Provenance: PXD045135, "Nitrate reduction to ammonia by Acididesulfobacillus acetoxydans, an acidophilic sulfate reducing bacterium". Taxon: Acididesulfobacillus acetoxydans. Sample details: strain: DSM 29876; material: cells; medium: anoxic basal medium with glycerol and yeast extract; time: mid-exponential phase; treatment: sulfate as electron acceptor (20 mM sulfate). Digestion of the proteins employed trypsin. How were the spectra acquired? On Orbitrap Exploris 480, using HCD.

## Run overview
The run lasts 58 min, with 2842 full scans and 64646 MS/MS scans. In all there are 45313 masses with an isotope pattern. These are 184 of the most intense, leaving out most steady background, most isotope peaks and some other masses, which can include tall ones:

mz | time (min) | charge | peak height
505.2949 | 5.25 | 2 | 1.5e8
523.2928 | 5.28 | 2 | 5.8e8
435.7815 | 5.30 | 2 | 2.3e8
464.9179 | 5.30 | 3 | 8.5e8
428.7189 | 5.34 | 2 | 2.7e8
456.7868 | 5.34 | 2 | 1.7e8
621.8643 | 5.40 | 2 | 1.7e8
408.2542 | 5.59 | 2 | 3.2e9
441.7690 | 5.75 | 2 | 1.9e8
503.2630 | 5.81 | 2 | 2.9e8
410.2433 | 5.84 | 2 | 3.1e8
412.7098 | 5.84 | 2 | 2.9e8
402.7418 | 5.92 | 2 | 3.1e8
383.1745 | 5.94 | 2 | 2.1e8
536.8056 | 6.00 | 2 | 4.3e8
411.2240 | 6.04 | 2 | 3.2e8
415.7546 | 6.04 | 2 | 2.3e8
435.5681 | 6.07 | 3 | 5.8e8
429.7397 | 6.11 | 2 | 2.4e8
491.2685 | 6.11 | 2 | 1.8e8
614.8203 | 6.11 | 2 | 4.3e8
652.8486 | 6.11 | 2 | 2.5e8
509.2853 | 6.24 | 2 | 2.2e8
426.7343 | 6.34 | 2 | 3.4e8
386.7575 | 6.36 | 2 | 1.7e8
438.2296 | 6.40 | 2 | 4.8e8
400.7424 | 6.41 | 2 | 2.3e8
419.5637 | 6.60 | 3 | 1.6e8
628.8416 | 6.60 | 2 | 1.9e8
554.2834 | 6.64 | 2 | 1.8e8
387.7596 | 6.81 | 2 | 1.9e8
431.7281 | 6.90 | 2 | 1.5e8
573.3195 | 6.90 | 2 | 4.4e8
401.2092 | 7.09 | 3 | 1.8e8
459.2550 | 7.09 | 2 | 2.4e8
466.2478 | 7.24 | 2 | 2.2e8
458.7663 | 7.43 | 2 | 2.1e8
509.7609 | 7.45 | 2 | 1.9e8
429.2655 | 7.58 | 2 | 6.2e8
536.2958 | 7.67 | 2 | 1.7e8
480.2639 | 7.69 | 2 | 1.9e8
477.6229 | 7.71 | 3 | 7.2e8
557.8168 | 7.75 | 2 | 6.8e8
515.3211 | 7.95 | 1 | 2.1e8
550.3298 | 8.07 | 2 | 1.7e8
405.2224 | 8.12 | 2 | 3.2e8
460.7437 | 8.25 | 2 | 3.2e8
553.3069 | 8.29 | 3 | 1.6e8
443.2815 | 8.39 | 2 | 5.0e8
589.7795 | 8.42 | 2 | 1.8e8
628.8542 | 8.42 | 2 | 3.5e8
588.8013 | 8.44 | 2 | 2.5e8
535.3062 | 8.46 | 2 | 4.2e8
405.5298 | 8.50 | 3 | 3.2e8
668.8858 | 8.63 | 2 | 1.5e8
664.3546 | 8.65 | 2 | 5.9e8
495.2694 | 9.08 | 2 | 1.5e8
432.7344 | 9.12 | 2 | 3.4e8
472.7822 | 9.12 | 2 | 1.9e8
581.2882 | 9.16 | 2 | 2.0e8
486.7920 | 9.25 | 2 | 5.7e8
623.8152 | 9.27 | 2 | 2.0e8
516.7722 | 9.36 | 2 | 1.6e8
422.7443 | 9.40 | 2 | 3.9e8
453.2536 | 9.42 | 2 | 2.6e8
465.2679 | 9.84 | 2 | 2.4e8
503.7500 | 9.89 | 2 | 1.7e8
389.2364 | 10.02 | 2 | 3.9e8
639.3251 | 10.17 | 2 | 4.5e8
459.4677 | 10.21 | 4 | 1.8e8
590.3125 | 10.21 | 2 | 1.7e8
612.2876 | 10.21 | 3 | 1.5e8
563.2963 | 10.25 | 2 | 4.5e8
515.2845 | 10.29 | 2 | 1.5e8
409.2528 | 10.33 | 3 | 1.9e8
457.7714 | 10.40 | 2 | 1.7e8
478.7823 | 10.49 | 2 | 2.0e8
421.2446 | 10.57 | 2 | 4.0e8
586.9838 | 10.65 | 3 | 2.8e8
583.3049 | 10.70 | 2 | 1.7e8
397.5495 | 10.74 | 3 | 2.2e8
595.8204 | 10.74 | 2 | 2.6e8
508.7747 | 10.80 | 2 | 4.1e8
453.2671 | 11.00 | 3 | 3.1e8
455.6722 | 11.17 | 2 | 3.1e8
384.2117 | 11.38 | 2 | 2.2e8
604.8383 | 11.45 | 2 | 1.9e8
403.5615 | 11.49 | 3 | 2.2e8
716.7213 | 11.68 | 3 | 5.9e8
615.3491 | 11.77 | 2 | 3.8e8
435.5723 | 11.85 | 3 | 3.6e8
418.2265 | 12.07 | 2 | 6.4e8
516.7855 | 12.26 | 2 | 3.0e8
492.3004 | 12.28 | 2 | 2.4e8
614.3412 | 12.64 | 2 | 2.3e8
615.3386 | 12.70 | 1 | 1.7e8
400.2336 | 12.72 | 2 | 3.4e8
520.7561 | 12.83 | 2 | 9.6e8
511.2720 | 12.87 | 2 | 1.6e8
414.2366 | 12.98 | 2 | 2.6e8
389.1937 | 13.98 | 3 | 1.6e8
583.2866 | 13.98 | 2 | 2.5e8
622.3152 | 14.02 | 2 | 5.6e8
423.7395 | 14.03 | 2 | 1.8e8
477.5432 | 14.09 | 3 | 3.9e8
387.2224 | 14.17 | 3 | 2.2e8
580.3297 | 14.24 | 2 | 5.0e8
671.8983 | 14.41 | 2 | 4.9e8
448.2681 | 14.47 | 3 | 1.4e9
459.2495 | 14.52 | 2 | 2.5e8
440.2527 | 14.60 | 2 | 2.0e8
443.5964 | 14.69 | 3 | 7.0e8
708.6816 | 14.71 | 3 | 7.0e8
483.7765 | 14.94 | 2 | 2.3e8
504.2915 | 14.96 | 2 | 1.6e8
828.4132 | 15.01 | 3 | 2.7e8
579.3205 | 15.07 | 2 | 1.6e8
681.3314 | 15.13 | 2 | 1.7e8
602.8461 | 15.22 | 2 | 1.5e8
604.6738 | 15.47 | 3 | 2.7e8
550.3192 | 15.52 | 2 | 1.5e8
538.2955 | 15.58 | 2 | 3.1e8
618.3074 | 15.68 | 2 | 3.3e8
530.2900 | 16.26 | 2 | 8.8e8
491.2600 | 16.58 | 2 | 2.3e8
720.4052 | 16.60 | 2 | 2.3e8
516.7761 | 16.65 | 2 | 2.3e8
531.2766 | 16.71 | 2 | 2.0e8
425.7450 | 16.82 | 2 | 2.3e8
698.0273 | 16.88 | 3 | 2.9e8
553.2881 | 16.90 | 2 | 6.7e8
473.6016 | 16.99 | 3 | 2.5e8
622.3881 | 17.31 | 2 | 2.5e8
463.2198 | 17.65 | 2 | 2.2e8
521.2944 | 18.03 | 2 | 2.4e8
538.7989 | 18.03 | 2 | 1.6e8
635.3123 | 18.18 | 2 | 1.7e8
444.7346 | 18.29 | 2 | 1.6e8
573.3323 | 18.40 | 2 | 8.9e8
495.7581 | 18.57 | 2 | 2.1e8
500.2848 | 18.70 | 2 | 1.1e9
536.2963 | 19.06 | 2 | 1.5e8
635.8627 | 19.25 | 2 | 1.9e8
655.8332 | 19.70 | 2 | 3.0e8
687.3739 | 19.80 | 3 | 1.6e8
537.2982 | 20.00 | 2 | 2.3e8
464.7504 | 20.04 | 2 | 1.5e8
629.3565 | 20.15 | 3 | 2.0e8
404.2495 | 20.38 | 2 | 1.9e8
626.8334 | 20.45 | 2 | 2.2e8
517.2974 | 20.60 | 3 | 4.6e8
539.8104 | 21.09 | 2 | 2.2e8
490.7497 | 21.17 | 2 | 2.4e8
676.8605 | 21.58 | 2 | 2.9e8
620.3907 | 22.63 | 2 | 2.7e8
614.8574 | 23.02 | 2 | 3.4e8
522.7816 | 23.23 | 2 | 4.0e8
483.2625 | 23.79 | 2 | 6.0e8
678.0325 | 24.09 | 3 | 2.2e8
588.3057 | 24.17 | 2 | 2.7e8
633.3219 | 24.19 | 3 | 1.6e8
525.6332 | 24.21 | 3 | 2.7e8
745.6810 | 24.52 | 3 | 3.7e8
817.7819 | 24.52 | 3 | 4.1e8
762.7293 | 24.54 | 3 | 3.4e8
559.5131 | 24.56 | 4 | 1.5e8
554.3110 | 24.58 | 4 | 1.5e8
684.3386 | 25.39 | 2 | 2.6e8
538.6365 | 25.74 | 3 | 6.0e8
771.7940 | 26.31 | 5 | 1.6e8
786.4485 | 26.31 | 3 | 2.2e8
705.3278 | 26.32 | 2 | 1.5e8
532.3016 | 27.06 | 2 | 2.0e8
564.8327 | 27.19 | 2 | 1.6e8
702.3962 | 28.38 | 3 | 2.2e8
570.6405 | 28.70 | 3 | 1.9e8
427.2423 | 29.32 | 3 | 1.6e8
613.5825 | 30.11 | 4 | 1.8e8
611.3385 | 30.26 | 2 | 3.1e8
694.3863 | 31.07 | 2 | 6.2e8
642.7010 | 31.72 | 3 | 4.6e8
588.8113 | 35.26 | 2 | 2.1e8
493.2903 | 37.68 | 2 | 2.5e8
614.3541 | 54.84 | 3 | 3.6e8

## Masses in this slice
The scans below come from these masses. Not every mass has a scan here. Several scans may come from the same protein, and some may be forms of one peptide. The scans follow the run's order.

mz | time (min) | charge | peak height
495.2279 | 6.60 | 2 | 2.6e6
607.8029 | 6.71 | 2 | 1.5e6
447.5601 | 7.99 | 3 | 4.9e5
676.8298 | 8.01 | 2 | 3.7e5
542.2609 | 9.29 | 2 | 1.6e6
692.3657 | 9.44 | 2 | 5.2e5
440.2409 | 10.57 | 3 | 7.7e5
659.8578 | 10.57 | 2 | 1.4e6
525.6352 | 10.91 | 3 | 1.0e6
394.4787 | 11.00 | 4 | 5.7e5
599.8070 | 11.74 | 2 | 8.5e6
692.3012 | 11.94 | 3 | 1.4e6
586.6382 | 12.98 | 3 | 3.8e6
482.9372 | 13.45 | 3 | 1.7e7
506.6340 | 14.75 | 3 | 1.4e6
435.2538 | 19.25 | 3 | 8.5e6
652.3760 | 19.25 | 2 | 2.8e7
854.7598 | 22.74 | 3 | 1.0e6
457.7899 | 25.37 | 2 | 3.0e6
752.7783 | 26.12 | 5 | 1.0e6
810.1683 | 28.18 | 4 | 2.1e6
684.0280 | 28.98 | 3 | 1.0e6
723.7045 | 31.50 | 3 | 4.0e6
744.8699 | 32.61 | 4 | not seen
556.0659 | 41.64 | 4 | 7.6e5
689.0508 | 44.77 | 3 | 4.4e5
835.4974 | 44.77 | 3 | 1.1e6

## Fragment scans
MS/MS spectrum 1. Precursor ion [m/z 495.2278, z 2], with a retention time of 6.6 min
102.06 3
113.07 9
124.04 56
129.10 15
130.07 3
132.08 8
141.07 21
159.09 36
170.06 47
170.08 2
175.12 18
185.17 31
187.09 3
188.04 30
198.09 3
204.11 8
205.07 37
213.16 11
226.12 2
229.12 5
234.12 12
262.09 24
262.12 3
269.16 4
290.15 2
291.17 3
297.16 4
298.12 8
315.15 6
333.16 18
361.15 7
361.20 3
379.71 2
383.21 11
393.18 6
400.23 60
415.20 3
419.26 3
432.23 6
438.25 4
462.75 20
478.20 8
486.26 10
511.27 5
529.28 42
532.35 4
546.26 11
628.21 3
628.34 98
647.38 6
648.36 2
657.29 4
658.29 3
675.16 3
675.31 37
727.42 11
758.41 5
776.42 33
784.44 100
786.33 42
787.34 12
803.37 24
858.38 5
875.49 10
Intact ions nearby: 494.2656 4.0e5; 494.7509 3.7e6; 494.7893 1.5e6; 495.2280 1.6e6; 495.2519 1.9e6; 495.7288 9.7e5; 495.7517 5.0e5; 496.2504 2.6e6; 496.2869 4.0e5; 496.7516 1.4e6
Fragment assignments: 786.33 [y(6)-NH3]; 675.31 [y(5)]; 159.09 [Imm-W]; 803.37 [y(6)]; 175.12 [y(1)]; 546.26 [y(4)]; 298.12 [b(2)-NH3]; 315.15 [b(2)]; 393.18 [y(6)-H2O^2+]; 432.23 [y(3)]; 657.29 [y(5)-H2O]; 658.29 [y(5)-NH3]; 415.20 [y(3)-NH3]; 102.06 [Imm-E]
Putative peptide: WQENQER
Posterior probability: 0.99
Apparently also in the isolation window: GM(ox)GVVEPQR/2 at m/z 494.75, with 205.07 [b(2)]; 262.09 [b(3)]; 361.15 [b(4)]; 400.23 [y(3)]; 529.28 [y(4)]; 628.34 [y(5)]; 727.42 [y(6)]; 784.44 [y(7)]

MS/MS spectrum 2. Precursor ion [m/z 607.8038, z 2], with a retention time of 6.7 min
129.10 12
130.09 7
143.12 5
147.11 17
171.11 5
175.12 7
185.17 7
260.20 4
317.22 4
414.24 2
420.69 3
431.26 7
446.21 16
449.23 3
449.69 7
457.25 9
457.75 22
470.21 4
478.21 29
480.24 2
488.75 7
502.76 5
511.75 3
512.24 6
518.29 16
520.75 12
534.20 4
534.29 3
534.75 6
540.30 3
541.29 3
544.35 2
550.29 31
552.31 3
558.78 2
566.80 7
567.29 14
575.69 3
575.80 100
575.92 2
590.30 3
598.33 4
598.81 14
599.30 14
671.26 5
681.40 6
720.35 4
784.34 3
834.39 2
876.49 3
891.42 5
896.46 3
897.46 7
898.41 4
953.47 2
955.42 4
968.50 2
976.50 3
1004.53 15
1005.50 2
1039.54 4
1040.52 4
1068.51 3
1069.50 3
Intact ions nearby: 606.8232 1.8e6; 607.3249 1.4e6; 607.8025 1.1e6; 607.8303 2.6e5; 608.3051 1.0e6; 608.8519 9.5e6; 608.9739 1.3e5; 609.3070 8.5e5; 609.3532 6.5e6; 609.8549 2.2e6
Fragment assignments: 575.80 [precursor-CH4SO^2+]; 550.29 [y(9)^2+]; 478.21 [b(8)^2+]; 147.11 [y(1)]; 518.29 [y(9)-CH4SO^2+]; 599.30 [precursor-NH3^2+]; 598.81 [precursor-H2O^2+]; 129.10 [y(1)-H2O]; 130.09 [y(1)-NH3]; 449.69 [b(7)^2+]; 431.26 [y(4)]; 681.40 [y(6)]; 534.75 [b(9)^2+]; 671.26 [b(5)]; 317.22 [y(3)]; 534.20 [b(4)]; 720.35 [b(6)-CH4SO]; 955.42 [b(8)]; 260.20 [y(2)]; 1068.51 [b(9)]; 784.34 [b(6)]; 541.29 [y(9)-H2O^2+]; 414.24 [y(4)-NH3]; 544.35 [y(5)]; 834.39 [b(7)-CH4SO]
Putative peptide: DM(ox)RDHLNGIK
Posterior probability: 0.99

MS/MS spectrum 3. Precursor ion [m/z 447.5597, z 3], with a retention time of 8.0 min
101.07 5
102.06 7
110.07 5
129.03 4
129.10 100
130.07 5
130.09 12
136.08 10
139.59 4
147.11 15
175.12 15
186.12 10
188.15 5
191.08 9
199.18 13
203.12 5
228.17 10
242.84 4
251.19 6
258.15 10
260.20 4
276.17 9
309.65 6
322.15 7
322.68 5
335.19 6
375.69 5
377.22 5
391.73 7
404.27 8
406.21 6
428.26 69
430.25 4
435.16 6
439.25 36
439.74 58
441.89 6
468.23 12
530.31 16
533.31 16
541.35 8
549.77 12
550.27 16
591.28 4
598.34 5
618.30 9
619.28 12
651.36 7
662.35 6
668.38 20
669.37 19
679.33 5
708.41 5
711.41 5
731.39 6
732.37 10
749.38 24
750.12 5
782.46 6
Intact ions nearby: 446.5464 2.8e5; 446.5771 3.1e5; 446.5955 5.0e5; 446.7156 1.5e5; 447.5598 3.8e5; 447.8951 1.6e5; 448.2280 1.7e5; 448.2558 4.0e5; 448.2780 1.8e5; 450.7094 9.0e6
Fragment assignments: 749.38 [y(6)]; 533.31 [y(4)]; 175.12 [y(1)]; 468.23 [y(7)^2+]; 549.77 [y(8)^2+]; 136.08 [Imm-Y]; 276.17 [y(2)]; 404.27 [y(3)]; 102.06 [Imm-E]; 662.35 [y(5)]; 406.21 [b(4)]; 441.89 [precursor-NH3^3+]; 322.68 [y(5)-H2O^2+]; 679.33 [b(6)]
Putative peptide: GGKYWSEEKTR
Posterior probability: 0.99

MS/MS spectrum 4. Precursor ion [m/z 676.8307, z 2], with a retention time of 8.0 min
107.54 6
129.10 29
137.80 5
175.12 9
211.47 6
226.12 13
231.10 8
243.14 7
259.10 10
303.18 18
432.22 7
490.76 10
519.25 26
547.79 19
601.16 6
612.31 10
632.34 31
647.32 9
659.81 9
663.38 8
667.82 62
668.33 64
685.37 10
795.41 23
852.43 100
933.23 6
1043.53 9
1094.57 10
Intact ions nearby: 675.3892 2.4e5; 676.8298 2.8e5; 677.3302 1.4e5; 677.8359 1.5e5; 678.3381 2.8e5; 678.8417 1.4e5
Fragment assignments: 852.43 [y(7)]; 668.33 [precursor-NH3^2+]; 667.82 [precursor-H2O^2+]; 632.34 [y(5)]; 519.25 [y(4)]; 795.41 [y(6)]; 547.79 [y(9)^2+]; 303.18 [y(2)]; 1094.57 [y(9)]; 259.10 [b(2)]; 612.31 [y(10)^2+]; 490.76 [y(8)^2+]; 175.12 [y(1)]; 231.10 [a(2)]; 243.14 [NK internal]; 432.22 [y(3)]
Putative peptide: EENKGYLSEQR
Posterior probability: 0.99

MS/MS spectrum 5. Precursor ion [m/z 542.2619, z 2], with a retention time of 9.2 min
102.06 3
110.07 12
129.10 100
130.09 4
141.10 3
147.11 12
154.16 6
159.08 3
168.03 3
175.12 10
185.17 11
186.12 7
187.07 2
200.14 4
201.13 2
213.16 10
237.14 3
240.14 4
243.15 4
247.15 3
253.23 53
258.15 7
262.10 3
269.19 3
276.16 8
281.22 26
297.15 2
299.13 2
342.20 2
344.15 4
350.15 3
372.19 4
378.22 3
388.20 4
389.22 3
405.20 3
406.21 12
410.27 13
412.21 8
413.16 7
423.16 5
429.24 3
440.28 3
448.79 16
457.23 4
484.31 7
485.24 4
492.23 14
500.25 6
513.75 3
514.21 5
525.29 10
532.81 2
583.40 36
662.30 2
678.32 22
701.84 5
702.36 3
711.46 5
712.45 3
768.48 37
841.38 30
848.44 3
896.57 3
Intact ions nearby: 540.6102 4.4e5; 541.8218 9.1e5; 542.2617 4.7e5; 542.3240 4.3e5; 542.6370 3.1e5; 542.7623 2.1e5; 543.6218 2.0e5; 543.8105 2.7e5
Relative to scan 3, the neutral mass is about 257.15 Da lighter. The peaks in common include scan 3's b(4). Shifted by that mass: that scan's y(3) to 147.11 (y(1) here), y(4) to 276.16 (y(2) here), y(5) to 405.20 (y(3) here), y(6) to 492.23 (y(4) here).
Fragment assignments: 129.10 [y(1)-H2O]; 841.38 [y(6)]; 678.32 [y(5)]; 492.23 [y(4)]; 147.11 [y(1)]; 406.21 [b(4)]; 276.16 [y(2)]; 258.15 [y(2)-H2O]; 130.09 [y(1)-NH3]; 485.24 [y(7)^2+]; 243.15 [b(3)]; 388.20 [b(4)-H2O]; 378.22 [a(4)]; 102.06 [Imm-E]; 513.75 [y(8)^2+]; 405.20 [y(3)]; 662.30 [b(6)-NH3]
Putative peptide: GGKYWSEEK
Posterior probability: 0.99
Apparently also in the isolation window: DAKGQPVLVR/2 at m/z 541.82, with 175.12 [y(1)]; 187.07 [b(2)]; 372.19 [b(4)]; 500.25 [b(5)]; 583.40 [y(5)]; 711.46 [y(6)]; 768.48 [y(7)]; 896.57 [y(8)]

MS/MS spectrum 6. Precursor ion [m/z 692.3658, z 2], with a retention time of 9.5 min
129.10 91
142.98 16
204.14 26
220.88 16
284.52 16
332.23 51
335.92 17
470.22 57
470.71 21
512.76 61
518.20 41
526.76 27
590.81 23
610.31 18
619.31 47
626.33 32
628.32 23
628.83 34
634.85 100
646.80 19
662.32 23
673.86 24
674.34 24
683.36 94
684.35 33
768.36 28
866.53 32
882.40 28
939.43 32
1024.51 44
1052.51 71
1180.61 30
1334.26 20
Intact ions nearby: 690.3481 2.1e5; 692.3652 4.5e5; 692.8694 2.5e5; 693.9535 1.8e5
Fragment assignments: 634.85 [y(11)^2+]; 683.36 [precursor-H2O^2+]; 129.10 [y(1)-H2O]; 1052.51 [b(9)]; 470.22 [b(8)^2+]; 332.23 [y(3)]; 619.31 [b(11)^2+]; 1024.51 [a(9)]; 518.20 [b(4)]; 866.53 [y(8)]; 626.33 [y(11)-NH3^2+]; 939.43 [b(8)]; 1180.61 [b(10)]; 768.36 [b(6)]; 882.40 [b(7)]; 526.76 [b(9)^2+]; 204.14 [y(2)]; 590.81 [b(10)^2+]; 610.31 [b(11)-H2O^2+]
Putative peptide: DMRDHLNGIKGK
Posterior probability: 0.99

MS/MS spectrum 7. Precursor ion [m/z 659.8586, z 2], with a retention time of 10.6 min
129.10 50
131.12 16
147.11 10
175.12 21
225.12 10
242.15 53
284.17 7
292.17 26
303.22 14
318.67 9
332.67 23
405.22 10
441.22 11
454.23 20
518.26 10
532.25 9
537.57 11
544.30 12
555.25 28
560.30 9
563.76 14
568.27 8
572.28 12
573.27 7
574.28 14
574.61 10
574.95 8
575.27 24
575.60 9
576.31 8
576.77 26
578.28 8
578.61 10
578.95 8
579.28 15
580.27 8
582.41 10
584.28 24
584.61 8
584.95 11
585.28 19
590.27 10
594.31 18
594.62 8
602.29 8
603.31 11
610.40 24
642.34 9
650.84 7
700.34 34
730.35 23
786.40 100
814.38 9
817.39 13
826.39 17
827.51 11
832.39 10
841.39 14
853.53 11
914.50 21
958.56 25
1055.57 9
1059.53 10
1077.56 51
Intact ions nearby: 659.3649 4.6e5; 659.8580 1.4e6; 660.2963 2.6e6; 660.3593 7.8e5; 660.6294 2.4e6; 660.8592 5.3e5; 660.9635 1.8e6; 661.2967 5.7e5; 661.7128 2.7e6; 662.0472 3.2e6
Fragment assignments: 786.40 [y(7)]; 242.15 [b(2)]; 1077.56 [y(9)]; 129.10 [y(1)-H2O]; 914.50 [y(8)]; 594.31 [y(10)-H2O^2+]; 603.31 [y(10)^2+]; 147.11 [y(1)]; 225.12 [b(2)-NH3]; 1059.53 [b(9)]; 405.22 [b(3)]; 560.30 [y(5)]
Putative peptide: IQYKPEGENLK
Posterior probability: 0.99

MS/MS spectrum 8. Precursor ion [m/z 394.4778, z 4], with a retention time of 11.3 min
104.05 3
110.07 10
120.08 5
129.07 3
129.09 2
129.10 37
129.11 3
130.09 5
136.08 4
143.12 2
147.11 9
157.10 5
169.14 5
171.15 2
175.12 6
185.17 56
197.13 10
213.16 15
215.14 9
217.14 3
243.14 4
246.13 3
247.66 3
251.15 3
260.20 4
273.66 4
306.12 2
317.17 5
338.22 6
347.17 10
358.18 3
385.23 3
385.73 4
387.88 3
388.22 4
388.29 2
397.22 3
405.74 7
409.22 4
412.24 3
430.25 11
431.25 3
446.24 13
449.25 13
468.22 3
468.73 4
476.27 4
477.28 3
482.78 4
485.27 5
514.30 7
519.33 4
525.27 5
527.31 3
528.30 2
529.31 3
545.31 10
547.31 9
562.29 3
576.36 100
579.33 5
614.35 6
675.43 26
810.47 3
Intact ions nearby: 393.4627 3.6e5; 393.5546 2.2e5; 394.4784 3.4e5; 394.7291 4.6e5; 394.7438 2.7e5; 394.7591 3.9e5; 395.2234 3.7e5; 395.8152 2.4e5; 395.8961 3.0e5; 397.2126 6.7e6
Fragment assignments: 129.10 [y(1)-H2O]; 449.25 [y(8)^2+]; 110.07 [Imm-H]; 147.11 [y(1)]; 405.74 [y(7)^2+]; 614.35 [y(5)]; 579.33 [b(6)]; 130.09 [y(1)-NH3]; 409.22 [b(4)]; 527.31 [y(10)^2+]; 251.15 [b(2)]; 477.28 [y(4)]; 104.05 [Imm-M]; 810.47 [y(7)]; 397.22 [y(7)-NH3^2+]
Putative peptide: IHTGIGVSPVHMAKK
Posterior probability: 0.90

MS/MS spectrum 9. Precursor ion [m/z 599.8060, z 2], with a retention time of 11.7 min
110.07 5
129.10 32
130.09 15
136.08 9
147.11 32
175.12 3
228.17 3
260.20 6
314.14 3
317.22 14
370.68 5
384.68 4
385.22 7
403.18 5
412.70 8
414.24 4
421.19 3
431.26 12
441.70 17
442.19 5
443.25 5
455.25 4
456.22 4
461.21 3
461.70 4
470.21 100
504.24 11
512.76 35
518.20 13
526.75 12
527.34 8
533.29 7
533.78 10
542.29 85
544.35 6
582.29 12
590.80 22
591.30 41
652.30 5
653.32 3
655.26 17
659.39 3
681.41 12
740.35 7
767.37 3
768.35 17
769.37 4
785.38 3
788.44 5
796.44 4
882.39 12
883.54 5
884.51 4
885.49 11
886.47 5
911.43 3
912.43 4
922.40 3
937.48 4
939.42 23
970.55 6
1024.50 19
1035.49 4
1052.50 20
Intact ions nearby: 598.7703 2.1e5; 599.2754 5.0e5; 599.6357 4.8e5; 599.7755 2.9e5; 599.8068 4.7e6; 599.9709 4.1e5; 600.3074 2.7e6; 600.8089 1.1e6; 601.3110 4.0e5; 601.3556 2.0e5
Against scan 2, the neutral mass is about 16.00 Da lighter. Shared peaks include scan 2's y(1), y(2), y(3), y(4), y(5) and y(6). Shifted by that mass, divided by the ion's charge: scan 2's b(4) to 518.20, b(5) to 655.26, b(6) to 768.35, b(7)^2+ to 441.70, b(8) to 939.42.
Fragment assignments: 470.21 [b(8)^2+]; 542.29 [y(9)^2+]; 591.30 [precursor-NH3^2+]; 129.10 [y(1)-H2O]; 147.11 [y(1)]; 939.42 [b(8)]; 590.80 [precursor-H2O^2+]; 1052.50 [b(9)]; 1024.50 [a(9)]; 655.26 [b(5)]; 441.70 [b(7)^2+]; 768.35 [b(6)]; 130.09 [y(1)-NH3]; 317.22 [y(3)]; 518.20 [b(4)]; 681.41 [y(6)]; 882.39 [b(7)]; 526.75 [b(9)^2+]; 431.26 [y(4)]; 533.78 [y(9)-NH3^2+]; 740.35 [a(6)]; 533.29 [y(9)-H2O^2+]; 544.35 [y(5)]; 260.20 [y(2)]; 403.18 [b(3)]; 110.07 [Imm-H]; 796.44 [y(7)]; 384.68 [b(6)^2+]; 414.24 [y(4)-NH3]; 461.21 [b(8)-H2O^2+]
Putative peptide: DMRDHLNGIK
Posterior probability: 0.99

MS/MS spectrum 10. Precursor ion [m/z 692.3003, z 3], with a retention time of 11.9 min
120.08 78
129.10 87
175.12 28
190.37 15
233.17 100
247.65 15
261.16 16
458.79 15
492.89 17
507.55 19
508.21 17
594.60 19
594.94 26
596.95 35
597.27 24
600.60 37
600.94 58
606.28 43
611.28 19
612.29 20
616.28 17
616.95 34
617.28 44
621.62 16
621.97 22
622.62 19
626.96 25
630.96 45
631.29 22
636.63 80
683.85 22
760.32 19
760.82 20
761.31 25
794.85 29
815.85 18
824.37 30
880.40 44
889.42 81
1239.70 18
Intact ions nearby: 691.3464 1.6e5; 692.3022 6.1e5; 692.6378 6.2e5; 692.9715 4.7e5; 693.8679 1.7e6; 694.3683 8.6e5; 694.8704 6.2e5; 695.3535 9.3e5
Fragment assignments: none made
Putative peptide: unassigned

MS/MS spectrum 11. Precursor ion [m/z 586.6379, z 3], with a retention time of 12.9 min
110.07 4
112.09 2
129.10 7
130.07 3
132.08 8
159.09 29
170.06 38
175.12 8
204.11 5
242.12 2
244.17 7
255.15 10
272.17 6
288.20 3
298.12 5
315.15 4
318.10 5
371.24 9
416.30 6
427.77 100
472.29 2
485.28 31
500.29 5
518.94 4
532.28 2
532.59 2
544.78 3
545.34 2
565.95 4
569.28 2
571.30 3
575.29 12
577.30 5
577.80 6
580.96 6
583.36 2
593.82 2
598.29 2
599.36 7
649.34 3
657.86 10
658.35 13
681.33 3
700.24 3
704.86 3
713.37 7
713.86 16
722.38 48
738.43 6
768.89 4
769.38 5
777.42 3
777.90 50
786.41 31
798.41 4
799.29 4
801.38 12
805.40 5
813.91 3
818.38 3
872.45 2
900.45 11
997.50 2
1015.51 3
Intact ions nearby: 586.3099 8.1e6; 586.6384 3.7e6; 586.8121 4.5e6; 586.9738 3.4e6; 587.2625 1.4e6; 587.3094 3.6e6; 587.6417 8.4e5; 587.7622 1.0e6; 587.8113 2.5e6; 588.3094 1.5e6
Fragment assignments: 777.90 [y(12)-NH3^2+]; 722.38 [y(11)^2+]; 786.41 [y(12)^2+]; 159.09 [Imm-W]; 713.86 [y(11)-NH3^2+]; 657.86 [y(10)^2+]; 129.10 [y(1)-H2O]; 713.37 [y(11)-H2O^2+]; 580.96 [precursor-NH3^3+]; 416.30 [y(3)]; 298.12 [b(2)-NH3]; 315.15 [b(2)]; 777.42 [y(12)-H2O^2+]; 649.34 [y(10)-NH3^2+]; 472.29 [y(7)^2+]; 112.09 [Imm-R-NH3]; 545.34 [y(4)]
Putative peptide: WQENQERIEEIRK
Posterior probability: 0.99

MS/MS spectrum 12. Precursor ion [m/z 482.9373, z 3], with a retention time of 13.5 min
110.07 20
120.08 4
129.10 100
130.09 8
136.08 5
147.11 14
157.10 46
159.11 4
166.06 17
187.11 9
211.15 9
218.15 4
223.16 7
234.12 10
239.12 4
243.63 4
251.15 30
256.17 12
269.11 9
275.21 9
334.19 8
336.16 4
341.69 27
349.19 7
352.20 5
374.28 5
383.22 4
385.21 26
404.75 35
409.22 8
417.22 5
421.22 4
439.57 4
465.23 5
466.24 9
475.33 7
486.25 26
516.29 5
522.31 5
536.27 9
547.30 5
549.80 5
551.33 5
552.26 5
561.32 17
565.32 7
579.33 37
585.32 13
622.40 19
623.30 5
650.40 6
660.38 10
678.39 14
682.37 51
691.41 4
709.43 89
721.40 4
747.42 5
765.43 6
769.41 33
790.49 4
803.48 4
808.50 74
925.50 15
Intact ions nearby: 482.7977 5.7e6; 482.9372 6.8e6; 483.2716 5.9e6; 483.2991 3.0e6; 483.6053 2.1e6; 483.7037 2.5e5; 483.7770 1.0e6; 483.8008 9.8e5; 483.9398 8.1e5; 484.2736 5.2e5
Relative to scan 8, this peptide measures about 128.09 Da lighter. The peaks in common include scan 8's b(2), b(4), b(6) and y(1). Shifted by that mass, divided by the ion's charge: that scan's y(4) to 349.19 (y(3) here), y(5) to 486.25 (y(4) here), y(7) to 682.37 (y(6) here), y(7)^2+ to 341.69 (y(6)^2+ here), y(8)^2+ to 385.21 (y(7)^2+ here).
Fragment assignments: 129.10 [y(1)-H2O]; 682.37 [y(6)]; 579.33 [b(6)]; 769.41 [y(7)]; 251.15 [b(2)]; 341.69 [y(6)^2+]; 486.25 [y(4)]; 385.21 [y(7)^2+]; 110.07 [Imm-H]; 561.32 [b(6)-H2O]; 925.50 [y(9)]; 147.11 [y(1)]; 678.39 [b(7)]; 585.32 [y(5)]; 660.38 [b(7)-H2O]; 269.11 [HM internal]; 536.27 [PVHMA internal]; 187.11 [VS internal]; 409.22 [b(4)]; 334.19 [b(3)-H2O]; 130.09 [y(1)-NH3]; 223.16 [a(2)]; 349.19 [y(3)]; 765.43 [b(8)]; 352.20 [b(3)]; 747.42 [b(8)-H2O]; 465.23 [PVHM internal]; 522.31 [b(5)]; 551.33 [a(6)]; 239.12 [HT internal]; 159.11 [VS-CO internal]; 421.22 [SPVH internal]; 218.15 [y(2)]; 383.22 [b(8)^2+]; 243.63 [y(4)^2+]
Putative peptide: IHTGIGVSPVHMAK
Posterior probability: 0.99
Apparently also in the isolation window: GVVSFTVKK/2 at m/z 482.80, with 157.10 [b(2)]; 256.17 [b(3)]; 275.21 [y(2)]; 374.28 [y(3)]; 475.33 [y(4)]; 622.40 [y(5)]; 709.43 [y(6)]; 808.50 [y(7)]

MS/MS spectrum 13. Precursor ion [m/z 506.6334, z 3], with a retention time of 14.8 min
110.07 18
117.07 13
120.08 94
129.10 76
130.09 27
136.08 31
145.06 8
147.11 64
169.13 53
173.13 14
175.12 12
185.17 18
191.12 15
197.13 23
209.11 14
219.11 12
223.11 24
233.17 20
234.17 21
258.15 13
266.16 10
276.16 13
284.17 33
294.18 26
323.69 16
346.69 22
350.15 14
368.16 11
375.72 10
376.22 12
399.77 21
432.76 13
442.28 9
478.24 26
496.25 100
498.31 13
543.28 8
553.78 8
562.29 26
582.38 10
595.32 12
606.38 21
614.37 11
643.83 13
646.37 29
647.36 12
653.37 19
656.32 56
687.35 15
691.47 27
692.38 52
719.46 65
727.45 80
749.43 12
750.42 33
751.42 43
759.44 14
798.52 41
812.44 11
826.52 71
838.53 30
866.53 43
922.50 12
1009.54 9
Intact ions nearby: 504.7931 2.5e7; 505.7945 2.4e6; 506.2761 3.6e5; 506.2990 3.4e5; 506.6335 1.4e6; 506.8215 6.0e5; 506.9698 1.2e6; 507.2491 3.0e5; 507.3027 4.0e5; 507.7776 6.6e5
Fragment assignments: 496.25 [y(4)]; 727.45 [b(7)]; 129.10 [y(1)-H2O]; 826.52 [b(8)]; 147.11 [y(1)]; 692.38 [y(6)]; 798.52 [a(8)]; 284.17 [y(2)]; 130.09 [y(1)-NH3]; 478.24 [y(4)-H2O]; 294.18 [PVP internal]; 346.69 [y(6)^2+]; 653.37 [y(12)^2+]; 185.17 [a(2)]; 110.07 [Imm-H]; 759.44 [precursor^2+]; 350.15 [PDH internal]; 258.15 [TGV internal]; 595.32 [y(5)]; 266.16 [y(2)-H2O]
Putative peptide: LVSRITGVPVPDHK
Posterior probability: 0.99

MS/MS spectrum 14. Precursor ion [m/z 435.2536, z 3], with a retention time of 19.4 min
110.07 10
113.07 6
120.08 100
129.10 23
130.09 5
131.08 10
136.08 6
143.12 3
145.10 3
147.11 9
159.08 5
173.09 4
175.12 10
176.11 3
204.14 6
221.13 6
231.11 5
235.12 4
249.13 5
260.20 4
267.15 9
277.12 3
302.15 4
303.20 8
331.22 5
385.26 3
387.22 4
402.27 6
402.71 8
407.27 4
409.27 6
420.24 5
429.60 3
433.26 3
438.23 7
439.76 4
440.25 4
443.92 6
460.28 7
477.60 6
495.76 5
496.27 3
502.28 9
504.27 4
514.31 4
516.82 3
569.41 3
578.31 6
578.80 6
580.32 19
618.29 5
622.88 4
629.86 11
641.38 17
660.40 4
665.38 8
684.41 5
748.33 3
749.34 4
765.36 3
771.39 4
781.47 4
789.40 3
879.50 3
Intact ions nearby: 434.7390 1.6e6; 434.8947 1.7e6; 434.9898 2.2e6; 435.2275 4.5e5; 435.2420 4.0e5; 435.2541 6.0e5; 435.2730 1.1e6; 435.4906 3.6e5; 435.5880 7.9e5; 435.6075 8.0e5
Fragment assignments: 129.10 [y(1)-H2O]; 147.11 [y(1)]; 303.20 [y(3)]; 402.27 [y(4)]; 204.14 [y(2)]; 136.08 [Imm-Y]; 130.09 [y(1)-NH3]; 771.39 [b(7)-H2O]; 433.26 [b(3)]; 789.40 [b(7)]
Putative peptide: LRYPDGSLVVGK
Posterior probability: 0.90

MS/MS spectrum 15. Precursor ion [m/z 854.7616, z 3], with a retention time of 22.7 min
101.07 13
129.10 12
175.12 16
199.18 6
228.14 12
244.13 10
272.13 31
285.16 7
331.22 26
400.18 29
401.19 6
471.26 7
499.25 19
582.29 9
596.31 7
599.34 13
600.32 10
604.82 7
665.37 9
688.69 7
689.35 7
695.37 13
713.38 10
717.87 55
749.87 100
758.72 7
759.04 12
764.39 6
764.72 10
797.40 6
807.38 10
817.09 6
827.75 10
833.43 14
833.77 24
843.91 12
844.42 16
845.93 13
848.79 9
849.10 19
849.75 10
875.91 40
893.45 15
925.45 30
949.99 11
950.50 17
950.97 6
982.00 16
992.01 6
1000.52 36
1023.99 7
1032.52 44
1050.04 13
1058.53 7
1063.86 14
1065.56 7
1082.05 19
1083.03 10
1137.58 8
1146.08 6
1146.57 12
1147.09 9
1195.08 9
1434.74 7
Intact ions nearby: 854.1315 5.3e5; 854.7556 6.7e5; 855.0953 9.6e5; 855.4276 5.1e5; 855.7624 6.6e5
Fragment assignments: 749.87 [y(12)^2+]; 717.87 [y(12)-CH4SO^2+]; 1032.52 [y(17)^2+]; 875.91 [y(14)^2+]; 1000.52 [y(17)-CH4SO^2+]; 272.13 [b(3)]; 925.45 [y(15)^2+]; 400.18 [b(4)]; 331.22 [y(2)]; 833.77 [precursor-CH4SO^3+ 13C]; 1082.05 [y(18)^2+]; 499.25 [b(5)]; 849.10 [precursor-NH3^3+]; 950.50 [y(16)-CH4SO^2+ 13C]; 982.00 [y(16)^2+]; 844.42 [y(14)-CH4SO^2+ 13C]; 175.12 [y(1)]; 893.45 [b(16)^2+]; 833.43 [precursor-CH4SO^3+]; 695.37 [b(7)-H2O]; 101.07 [Imm-Q]; 843.91 [y(14)-CH4SO^2+]; 228.14 [VQ internal]; 949.99 [y(16)-CH4SO^2+]; 807.38 [y(13)^2+]; 244.13 [a(3)]; 764.72 [y(19)^3+ 13C]; 713.38 [b(7)]; 582.29 [b(6)-H2O]; 1137.58 [y(19)-NH3^2+]; 1023.99 [y(17)-NH3^2+]; 1434.74 [y(12)-CH4SO]; 471.26 [a(5)]; 285.16 [GVQ internal]; 1146.08 [y(19)^2+]; 764.39 [y(19)^3+]
Putative peptide: DGVQVTLVHDPENPHFM(ox)ALDRR
Posterior probability: 0.90

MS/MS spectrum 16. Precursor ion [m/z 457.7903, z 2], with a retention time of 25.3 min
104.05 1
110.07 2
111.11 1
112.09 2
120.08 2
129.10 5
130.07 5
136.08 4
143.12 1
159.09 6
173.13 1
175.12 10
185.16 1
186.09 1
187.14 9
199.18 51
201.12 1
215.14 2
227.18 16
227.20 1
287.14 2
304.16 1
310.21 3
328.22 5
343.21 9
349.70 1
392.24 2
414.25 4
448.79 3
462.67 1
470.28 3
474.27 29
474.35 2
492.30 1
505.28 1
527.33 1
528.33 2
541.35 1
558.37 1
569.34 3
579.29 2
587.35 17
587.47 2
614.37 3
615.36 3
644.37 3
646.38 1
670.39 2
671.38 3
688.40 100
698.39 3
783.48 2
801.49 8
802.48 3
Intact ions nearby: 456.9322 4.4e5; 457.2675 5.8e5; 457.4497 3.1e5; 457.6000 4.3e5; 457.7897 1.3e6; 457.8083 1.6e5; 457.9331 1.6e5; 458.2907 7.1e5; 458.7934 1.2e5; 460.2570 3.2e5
Fragment assignments: 688.40 [y(6)]; 199.18 [a(2)]; 474.27 [y(4)]; 587.35 [y(5)]; 227.18 [b(2)]; 175.12 [y(1)]; 187.14 [IT-CO internal]; 801.49 [y(7)]; 328.22 [b(3)]; 569.34 [y(5)-H2O]; 310.21 [b(3)-H2O]; 671.38 [y(6)-NH3]; 215.14 [IT internal]; 392.24 [y(7)-H2O^2+]; 670.39 [y(6)-H2O]; 783.48 [y(7)-H2O]; 287.14 [y(2)-NH3]; 112.09 [Imm-R-NH3]; 304.16 [y(2)]
Putative peptide: LITLGLER
Posterior probability: 0.99
Apparently also in the isolation window: RLAEVWSLAPAR/3 at m/z 456.93, with 343.21 [y(3)]; 414.25 [y(4)]; 470.28 [b(4)]; 527.33 [y(5)]; 614.37 [y(6)]

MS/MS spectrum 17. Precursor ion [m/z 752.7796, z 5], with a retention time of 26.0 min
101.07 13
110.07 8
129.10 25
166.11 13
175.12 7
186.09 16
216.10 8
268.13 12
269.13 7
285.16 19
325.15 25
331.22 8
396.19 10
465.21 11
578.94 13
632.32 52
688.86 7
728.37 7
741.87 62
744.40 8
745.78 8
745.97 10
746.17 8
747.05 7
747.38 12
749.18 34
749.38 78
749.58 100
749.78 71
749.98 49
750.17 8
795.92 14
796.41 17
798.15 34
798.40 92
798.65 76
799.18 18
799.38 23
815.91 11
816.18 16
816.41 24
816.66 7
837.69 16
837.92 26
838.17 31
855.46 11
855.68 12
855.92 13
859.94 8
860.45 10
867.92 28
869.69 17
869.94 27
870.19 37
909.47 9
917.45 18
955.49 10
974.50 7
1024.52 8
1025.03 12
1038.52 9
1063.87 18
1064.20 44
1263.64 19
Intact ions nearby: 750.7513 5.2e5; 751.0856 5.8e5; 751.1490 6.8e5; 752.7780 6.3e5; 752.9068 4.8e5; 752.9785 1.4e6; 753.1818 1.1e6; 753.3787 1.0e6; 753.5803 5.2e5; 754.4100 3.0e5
Fragment assignments: 749.58 [precursor-NH3^5+ 13C]; 749.38 [precursor-NH3^5+]; 749.78 [precursor-NH3^5+ 13C2]; 741.87 [y(12)^2+]; 749.98 [precursor-NH3^5+ 13C3]; 1064.20 [y(28)^3+ 13C]; 749.18 [precursor-H2O^5+]; 867.92 [y(14)^2+]; 325.15 [b(4)-NH3]; 799.38 [y(13)^2+]; 285.16 [b(3)]; 1063.87 [y(28)^3+]; 917.45 [y(15)^2+]; 186.09 [b(2)]; 578.94 [y(14)^3+]; 166.11 [y(2)^2+]; 101.07 [a(1)]; 268.13 [b(3)-NH3]; 396.19 [b(5)-NH3]; 955.49 [b(20)-NH3^2+]; 331.22 [y(2)]; 110.07 [Imm-H]; 1024.52 [y(17)^2+]; 744.40 [y(6)-NH3]; 216.10 [GAS internal]; 175.12 [y(1)]
Putative peptide: QGVGASAPGEFGRDGVQVTLVHDPENPHFMALDRR
Posterior probability: 0.90

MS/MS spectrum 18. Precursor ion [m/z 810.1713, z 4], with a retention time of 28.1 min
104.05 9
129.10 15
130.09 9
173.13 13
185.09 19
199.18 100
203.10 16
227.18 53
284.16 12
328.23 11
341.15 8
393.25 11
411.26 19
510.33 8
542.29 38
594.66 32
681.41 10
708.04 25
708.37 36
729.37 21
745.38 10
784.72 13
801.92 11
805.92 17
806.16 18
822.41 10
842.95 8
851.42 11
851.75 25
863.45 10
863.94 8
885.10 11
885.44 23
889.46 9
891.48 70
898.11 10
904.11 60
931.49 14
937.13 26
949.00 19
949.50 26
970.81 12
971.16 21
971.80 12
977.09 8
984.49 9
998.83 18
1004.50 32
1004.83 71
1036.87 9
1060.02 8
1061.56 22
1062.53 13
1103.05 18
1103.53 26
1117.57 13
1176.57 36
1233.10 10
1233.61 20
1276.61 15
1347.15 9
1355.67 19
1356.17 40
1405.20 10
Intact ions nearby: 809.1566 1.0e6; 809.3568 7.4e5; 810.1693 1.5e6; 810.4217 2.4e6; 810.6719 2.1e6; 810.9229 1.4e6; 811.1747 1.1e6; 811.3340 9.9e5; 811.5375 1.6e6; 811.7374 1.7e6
Fragment assignments: 199.18 [a(2)]; 1004.83 [y(26)^3+ 13C]; 904.11 [y(23)^3+]; 227.18 [b(2)]; 1356.17 [y(23)^2+ 13C]; 542.29 [y(9)^2+]; 1176.57 [y(19)^2+]; 1004.50 [y(26)^3+]; 937.13 [y(24)^3+]; 851.75 [y(21)^3+ 13C]; 885.44 [y(22)^3+ 13C]; 1233.61 [y(20)^2+ 13C]; 185.09 [TT-H2O internal]; 1355.67 [y(23)^2+]; 411.26 [b(4)-H2O]; 806.16 [precursor-NH3^4+ 13C]; 1103.05 [y(18)^2+]; 805.92 [precursor-NH3^4+]; 203.10 [TT internal]; 1276.61 [y(21)^2+]; 129.10 [y(1)-H2O]; 784.72 [y(19)^3+]; 970.81 [y(25)^3+]; 851.42 [y(21)^3+]; 885.10 [y(22)^3+]; 328.23 [b(3)]; 681.41 [y(6)]; 863.45 [y(14)^2+]; 1405.20 [y(24)^2+]; 1233.10 [y(20)^2+]; 822.41 [y(20)^3+]; 130.09 [y(1)-NH3]; 1347.15 [y(23)-NH3^2+]; 104.05 [Imm-M]; 510.33 [b(5)-H2O]
Putative peptide: IITTVGTSIFSNYDNERKDMRDHLNGIK
Posterior probability: 0.90

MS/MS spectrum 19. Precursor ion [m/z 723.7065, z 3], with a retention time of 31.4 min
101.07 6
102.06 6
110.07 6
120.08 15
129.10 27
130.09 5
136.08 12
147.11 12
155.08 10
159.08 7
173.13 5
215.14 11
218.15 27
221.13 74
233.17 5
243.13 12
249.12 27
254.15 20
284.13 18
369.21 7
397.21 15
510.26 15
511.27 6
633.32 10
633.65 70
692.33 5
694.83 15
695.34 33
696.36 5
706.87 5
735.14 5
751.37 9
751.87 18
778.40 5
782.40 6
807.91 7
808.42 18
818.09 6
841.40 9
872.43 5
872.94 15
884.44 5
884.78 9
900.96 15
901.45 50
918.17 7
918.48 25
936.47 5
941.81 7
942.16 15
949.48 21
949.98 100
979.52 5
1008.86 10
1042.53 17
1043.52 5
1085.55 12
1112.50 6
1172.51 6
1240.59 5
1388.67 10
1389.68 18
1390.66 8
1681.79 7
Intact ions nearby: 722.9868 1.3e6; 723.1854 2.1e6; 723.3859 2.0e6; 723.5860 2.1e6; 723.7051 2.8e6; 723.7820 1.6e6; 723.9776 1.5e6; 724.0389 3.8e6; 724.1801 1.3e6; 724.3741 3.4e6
Fragment assignments: 218.15 [y(2)]; 129.10 [y(1)-H2O]; 949.48 [y(16)^2+]; 254.15 [b(3)-H2O]; 284.13 [PGE internal]; 694.83 [y(11)^2+]; 900.96 [y(15)^2+]; 510.26 [y(4)]; 397.21 [LPGE internal]; 120.08 [Imm-F]; 136.08 [Imm-Y]; 147.11 [y(1)]; 633.32 [y(16)^3+]; 1388.67 [y(11)]; 751.37 [y(12)^2+]; 159.08 [b(2)]; 369.21 [b(4)]; 807.91 [y(13)^2+]; 102.06 [Imm-E]; 130.09 [y(1)-NH3]; 872.43 [y(14)^2+]
Putative peptide: ASLPGEILPAREFYDYEAK
Posterior probability: 0.99

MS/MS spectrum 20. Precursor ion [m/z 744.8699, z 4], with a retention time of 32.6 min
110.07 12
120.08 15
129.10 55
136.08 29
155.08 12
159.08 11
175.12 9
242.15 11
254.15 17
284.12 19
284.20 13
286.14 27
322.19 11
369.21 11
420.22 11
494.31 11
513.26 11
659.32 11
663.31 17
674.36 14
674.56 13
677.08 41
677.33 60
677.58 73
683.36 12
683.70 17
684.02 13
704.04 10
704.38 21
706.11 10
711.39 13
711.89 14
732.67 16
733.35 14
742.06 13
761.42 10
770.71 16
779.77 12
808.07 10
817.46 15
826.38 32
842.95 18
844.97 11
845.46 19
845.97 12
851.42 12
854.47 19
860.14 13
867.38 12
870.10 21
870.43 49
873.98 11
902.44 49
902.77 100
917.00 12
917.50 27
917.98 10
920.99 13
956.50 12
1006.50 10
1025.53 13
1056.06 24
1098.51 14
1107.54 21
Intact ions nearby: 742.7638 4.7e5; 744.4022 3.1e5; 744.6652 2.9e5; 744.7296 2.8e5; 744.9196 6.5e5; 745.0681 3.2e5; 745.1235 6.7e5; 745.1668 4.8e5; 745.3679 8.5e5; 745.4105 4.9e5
Against scan 19, this peptide measures about 807.35 Da heavier. Recurring here: that scan's b(2) and b(4). Shifted by that mass, divided by the ion's charge: that scan's y(2) to 1025.53 (y(9) here), y(11)^2+ to 1098.51 (y(18)^2+ here), y(16)^3+ to 902.44 (y(23)^3+ here).
Fragment assignments: 902.77 [y(23)^3+ 13C]; 677.58 [y(23)^4+ 13C2]; 677.33 [y(23)^4+ 13C]; 902.44 [y(23)^3+]; 677.08 [y(23)^4+]; 826.38 [y(7)]; 136.08 [Imm-Y]; 870.10 [y(22)^3+]; 284.12 [PGE internal]; 254.15 [b(3)-H2O]; 663.31 [y(6)]; 732.67 [y(18)^3+]; 120.08 [Imm-F]; 1098.51 [y(18)^2+]; 1025.53 [y(9)]; 369.21 [b(4)]; 659.32 [y(11)^2+]; 420.22 [y(4)]; 159.08 [b(2)]; 513.26 [y(9)^2+]; 808.07 [y(20)^3+]; 175.12 [y(1)]
Putative peptide: ASLPGEILPAREFYDYEAKYQDSASR
Posterior probability: 0.90

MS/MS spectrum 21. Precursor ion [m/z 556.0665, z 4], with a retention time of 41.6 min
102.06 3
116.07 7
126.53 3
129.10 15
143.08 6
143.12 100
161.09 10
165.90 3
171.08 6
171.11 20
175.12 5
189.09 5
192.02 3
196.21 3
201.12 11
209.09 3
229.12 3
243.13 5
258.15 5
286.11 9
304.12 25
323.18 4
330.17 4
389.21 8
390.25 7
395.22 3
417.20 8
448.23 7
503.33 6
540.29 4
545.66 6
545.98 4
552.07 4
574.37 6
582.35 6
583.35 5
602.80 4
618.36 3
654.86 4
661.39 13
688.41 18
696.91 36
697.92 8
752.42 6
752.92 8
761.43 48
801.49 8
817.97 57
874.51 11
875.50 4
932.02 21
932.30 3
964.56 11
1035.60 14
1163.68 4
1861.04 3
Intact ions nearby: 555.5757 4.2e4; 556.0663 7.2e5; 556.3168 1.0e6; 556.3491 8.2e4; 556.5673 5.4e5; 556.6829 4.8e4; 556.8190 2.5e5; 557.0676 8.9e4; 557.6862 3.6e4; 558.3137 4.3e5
Fragment assignments: 143.12 [a(2)]; 817.97 [y(15)^2+]; 761.43 [y(14)^2+]; 696.91 [y(13)^2+]; 304.12 [STD internal]; 932.02 [y(17)^2+]; 171.11 [b(2)]; 688.41 [y(6)]; 1035.60 [y(9)]; 661.39 [y(12)^2+]; 964.56 [y(8)]; 874.51 [y(16)^2+]; 201.12 [IS internal]; 161.09 [ST-CO internal]; 286.11 [STD-H2O internal]; 417.20 [ISTD internal]; 801.49 [y(7)]; 752.92 [y(14)-NH3^2+]; 390.25 [y(3)]; 574.37 [y(5)]; 171.08 [ST-H2O internal]; 503.33 [y(4)]; 545.66 [y(15)^3+]; 752.42 [y(14)-H2O^2+]; 582.35 [y(10)^2+]; 243.13 [LE internal]; 175.12 [y(1)]; 189.09 [ST internal]; 583.35 [y(16)^3+]; 258.15 [b(3)]; 330.17 [TDI internal]; 1163.68 [y(10)]; 102.06 [Imm-E]; 229.12 [DI internal]
Putative peptide: GISTDILEASAKAYLNALSKR
Posterior probability: 0.99

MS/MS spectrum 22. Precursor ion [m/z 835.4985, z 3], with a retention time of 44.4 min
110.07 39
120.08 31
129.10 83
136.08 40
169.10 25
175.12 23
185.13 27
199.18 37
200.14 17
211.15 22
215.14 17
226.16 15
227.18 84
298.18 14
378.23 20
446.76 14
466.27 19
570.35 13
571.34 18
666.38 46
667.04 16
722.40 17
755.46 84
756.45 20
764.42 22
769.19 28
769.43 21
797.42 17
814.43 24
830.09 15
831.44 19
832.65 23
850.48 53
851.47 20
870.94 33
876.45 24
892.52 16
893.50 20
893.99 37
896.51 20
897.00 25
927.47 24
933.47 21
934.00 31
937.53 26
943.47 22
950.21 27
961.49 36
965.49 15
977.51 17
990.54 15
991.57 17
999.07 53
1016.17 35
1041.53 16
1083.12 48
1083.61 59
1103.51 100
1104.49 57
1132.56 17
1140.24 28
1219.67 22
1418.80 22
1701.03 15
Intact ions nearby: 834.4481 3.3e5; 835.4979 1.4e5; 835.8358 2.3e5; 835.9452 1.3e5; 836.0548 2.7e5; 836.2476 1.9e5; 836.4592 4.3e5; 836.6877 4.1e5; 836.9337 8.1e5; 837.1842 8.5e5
Fragment assignments: 227.18 [b(2)]; 1083.61 [b(22)-NH3^2+]; 999.07 [y(19)^2+]; 850.48 [y(16)^2+]; 1083.12 [y(21)^2+]; 199.18 [a(2)]; 893.99 [y(17)^2+]; 120.08 [Imm-F]; 175.12 [y(1)]; 1418.80 [y(13)]; 1219.67 [y(11)]; 466.27 [PAPLS internal]; 991.57 [y(9)]; 990.54 [y(19)-NH3^2+]; 298.18 [PLS internal]
Putative peptide: LLIPAPLSPALQADLQATAVKAFR
Posterior probability: 0.90

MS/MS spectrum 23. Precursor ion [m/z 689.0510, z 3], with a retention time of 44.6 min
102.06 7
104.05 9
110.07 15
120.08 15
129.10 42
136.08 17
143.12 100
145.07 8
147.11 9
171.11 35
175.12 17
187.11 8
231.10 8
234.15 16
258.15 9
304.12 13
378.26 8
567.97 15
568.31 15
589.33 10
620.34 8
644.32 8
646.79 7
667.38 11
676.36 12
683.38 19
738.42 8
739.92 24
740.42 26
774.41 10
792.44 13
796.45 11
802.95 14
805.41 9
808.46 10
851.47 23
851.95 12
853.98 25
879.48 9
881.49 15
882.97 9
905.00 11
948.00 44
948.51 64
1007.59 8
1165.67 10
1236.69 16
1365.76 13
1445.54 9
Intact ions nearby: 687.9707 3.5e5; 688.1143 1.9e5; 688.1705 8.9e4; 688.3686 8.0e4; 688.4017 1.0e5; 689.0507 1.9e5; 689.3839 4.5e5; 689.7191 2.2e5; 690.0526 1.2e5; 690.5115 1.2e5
Compared with scan 21, the neutral mass is about 156.11 Da lighter. Shared peaks include that scan's b(2) and b(3). Moved by the same mass, divided by the ion's charge: scan 21's y(3) to 234.15 (y(2) here), y(8) to 808.46 (y(7) here), y(9) to 879.48 (y(8) here), y(10) to 1007.59 (y(9) here), y(14)^2+ to 683.38 (y(13)^2+ here).
Fragment assignments: 143.12 [a(2)]; 948.00 [y(18)^2+]; 129.10 [y(1)-H2O]; 171.11 [b(2)]; 740.42 [y(14)^2+ 13C]; 853.98 [y(16)^2+]; 739.92 [y(14)^2+]; 683.38 [y(13)^2+]; 136.08 [Imm-Y]; 234.15 [y(2)]; 1236.69 [y(12)]; 1365.76 [y(13)]; 796.45 [y(15)^2+]; 808.46 [y(7)]; 1165.67 [y(11)]; 879.48 [y(8)]; 258.15 [b(3)]; 147.11 [y(1)]; 1007.59 [y(9)]; 620.34 [b(13)-H2O^2+]; 102.06 [Imm-E]
Putative peptide: GISTDILEASAKAYLNALSK
Posterior probability: 0.99

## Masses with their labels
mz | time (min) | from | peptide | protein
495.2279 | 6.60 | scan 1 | WQENQER | CRISPR-associated protein APE2256 (A0A8S0WQR9)
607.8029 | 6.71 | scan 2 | DM(ox)RDHLNGIK | CRISPR-associated protein APE2256 (A0A8S0WQR9)
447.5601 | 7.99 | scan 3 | GGKYWSEEKTR | CRISPR-associated protein APE2256 (A0A8S0WQR9)
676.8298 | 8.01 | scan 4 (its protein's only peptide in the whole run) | EENKGYLSEQR | AMP-dependent synthetase/ligase (A0A8S0WV70) (rests on one peptide)
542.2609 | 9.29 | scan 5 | GGKYWSEEK | CRISPR-associated protein APE2256 (A0A8S0WQR9)
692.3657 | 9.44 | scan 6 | DMRDHLNGIKGK | CRISPR-associated protein APE2256 (A0A8S0WQR9)
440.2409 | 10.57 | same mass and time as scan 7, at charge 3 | IQYKPEGENLK | CRISPR-associated protein APE2256 (A0A8S0WQR9)
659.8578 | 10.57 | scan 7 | IQYKPEGENLK | CRISPR-associated protein APE2256 (A0A8S0WQR9)
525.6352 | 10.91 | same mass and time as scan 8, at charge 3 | IHTGIGVSPVHMAKK | leuA
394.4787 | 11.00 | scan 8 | IHTGIGVSPVHMAKK | leuA
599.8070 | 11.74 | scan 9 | DMRDHLNGIK | CRISPR-associated protein APE2256 (A0A8S0WQR9)
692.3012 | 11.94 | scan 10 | unknown | -
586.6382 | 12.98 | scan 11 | WQENQERIEEIRK | CRISPR-associated protein APE2256 (A0A8S0WQR9)
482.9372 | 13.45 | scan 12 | IHTGIGVSPVHMAK | leuA
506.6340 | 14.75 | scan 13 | LVSRITGVPVPDHK | leuA
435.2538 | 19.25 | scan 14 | LRYPDGSLVVGK | leuA
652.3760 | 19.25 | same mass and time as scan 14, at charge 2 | LRYPDGSLVVGK | leuA
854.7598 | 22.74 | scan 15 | DGVQVTLVHDPENPHFM(ox)ALDRR | ddl
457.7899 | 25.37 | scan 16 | LITLGLER | ddl
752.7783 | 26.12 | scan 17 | QGVGASAPGEFGRDGVQVTLVHDPENPHFMALDRR | ddl
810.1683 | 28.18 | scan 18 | IITTVGTSIFSNYDNERKDMRDHLNGIK | CRISPR-associated protein APE2256 (A0A8S0WQR9)
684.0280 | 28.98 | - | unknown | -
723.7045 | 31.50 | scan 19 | ASLPGEILPAREFYDYEAK | ddl
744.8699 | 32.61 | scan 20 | ASLPGEILPAREFYDYEAKYQDSASR | ddl
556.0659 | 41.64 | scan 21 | GISTDILEASAKAYLNALSKR | leuA
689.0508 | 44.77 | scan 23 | GISTDILEASAKAYLNALSK | leuA
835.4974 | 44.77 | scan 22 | LLIPAPLSPALQADLQATAVKAFR | ddl

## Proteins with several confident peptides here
- Scans 1, 2, 3, 5, 6, 7, 9, 11 and 18: 8 peptides of CRISPR-associated protein APE2256 (DEACI_0431, A0A8S0WQR9). These scans cover residues 4-33, 38-50, 279-289 and 342-352 of its 394 residues.
- Scans 8, 12, 13, 14, 21 and 23: 6 peptides of 2-isopropylmalate synthase (leuA, A0A8S0XXB5). These scans cover residues 95-109, 271-284 and 465-497 of its 505 residues.
- Scans 15, 16, 17, 19, 20 and 22: 6 peptides of D-alanine--D-alanine ligase (ddl, A0A8S0VXI6). These scans cover residues 63-97, 250-299 and 354-361 of its 373 residues.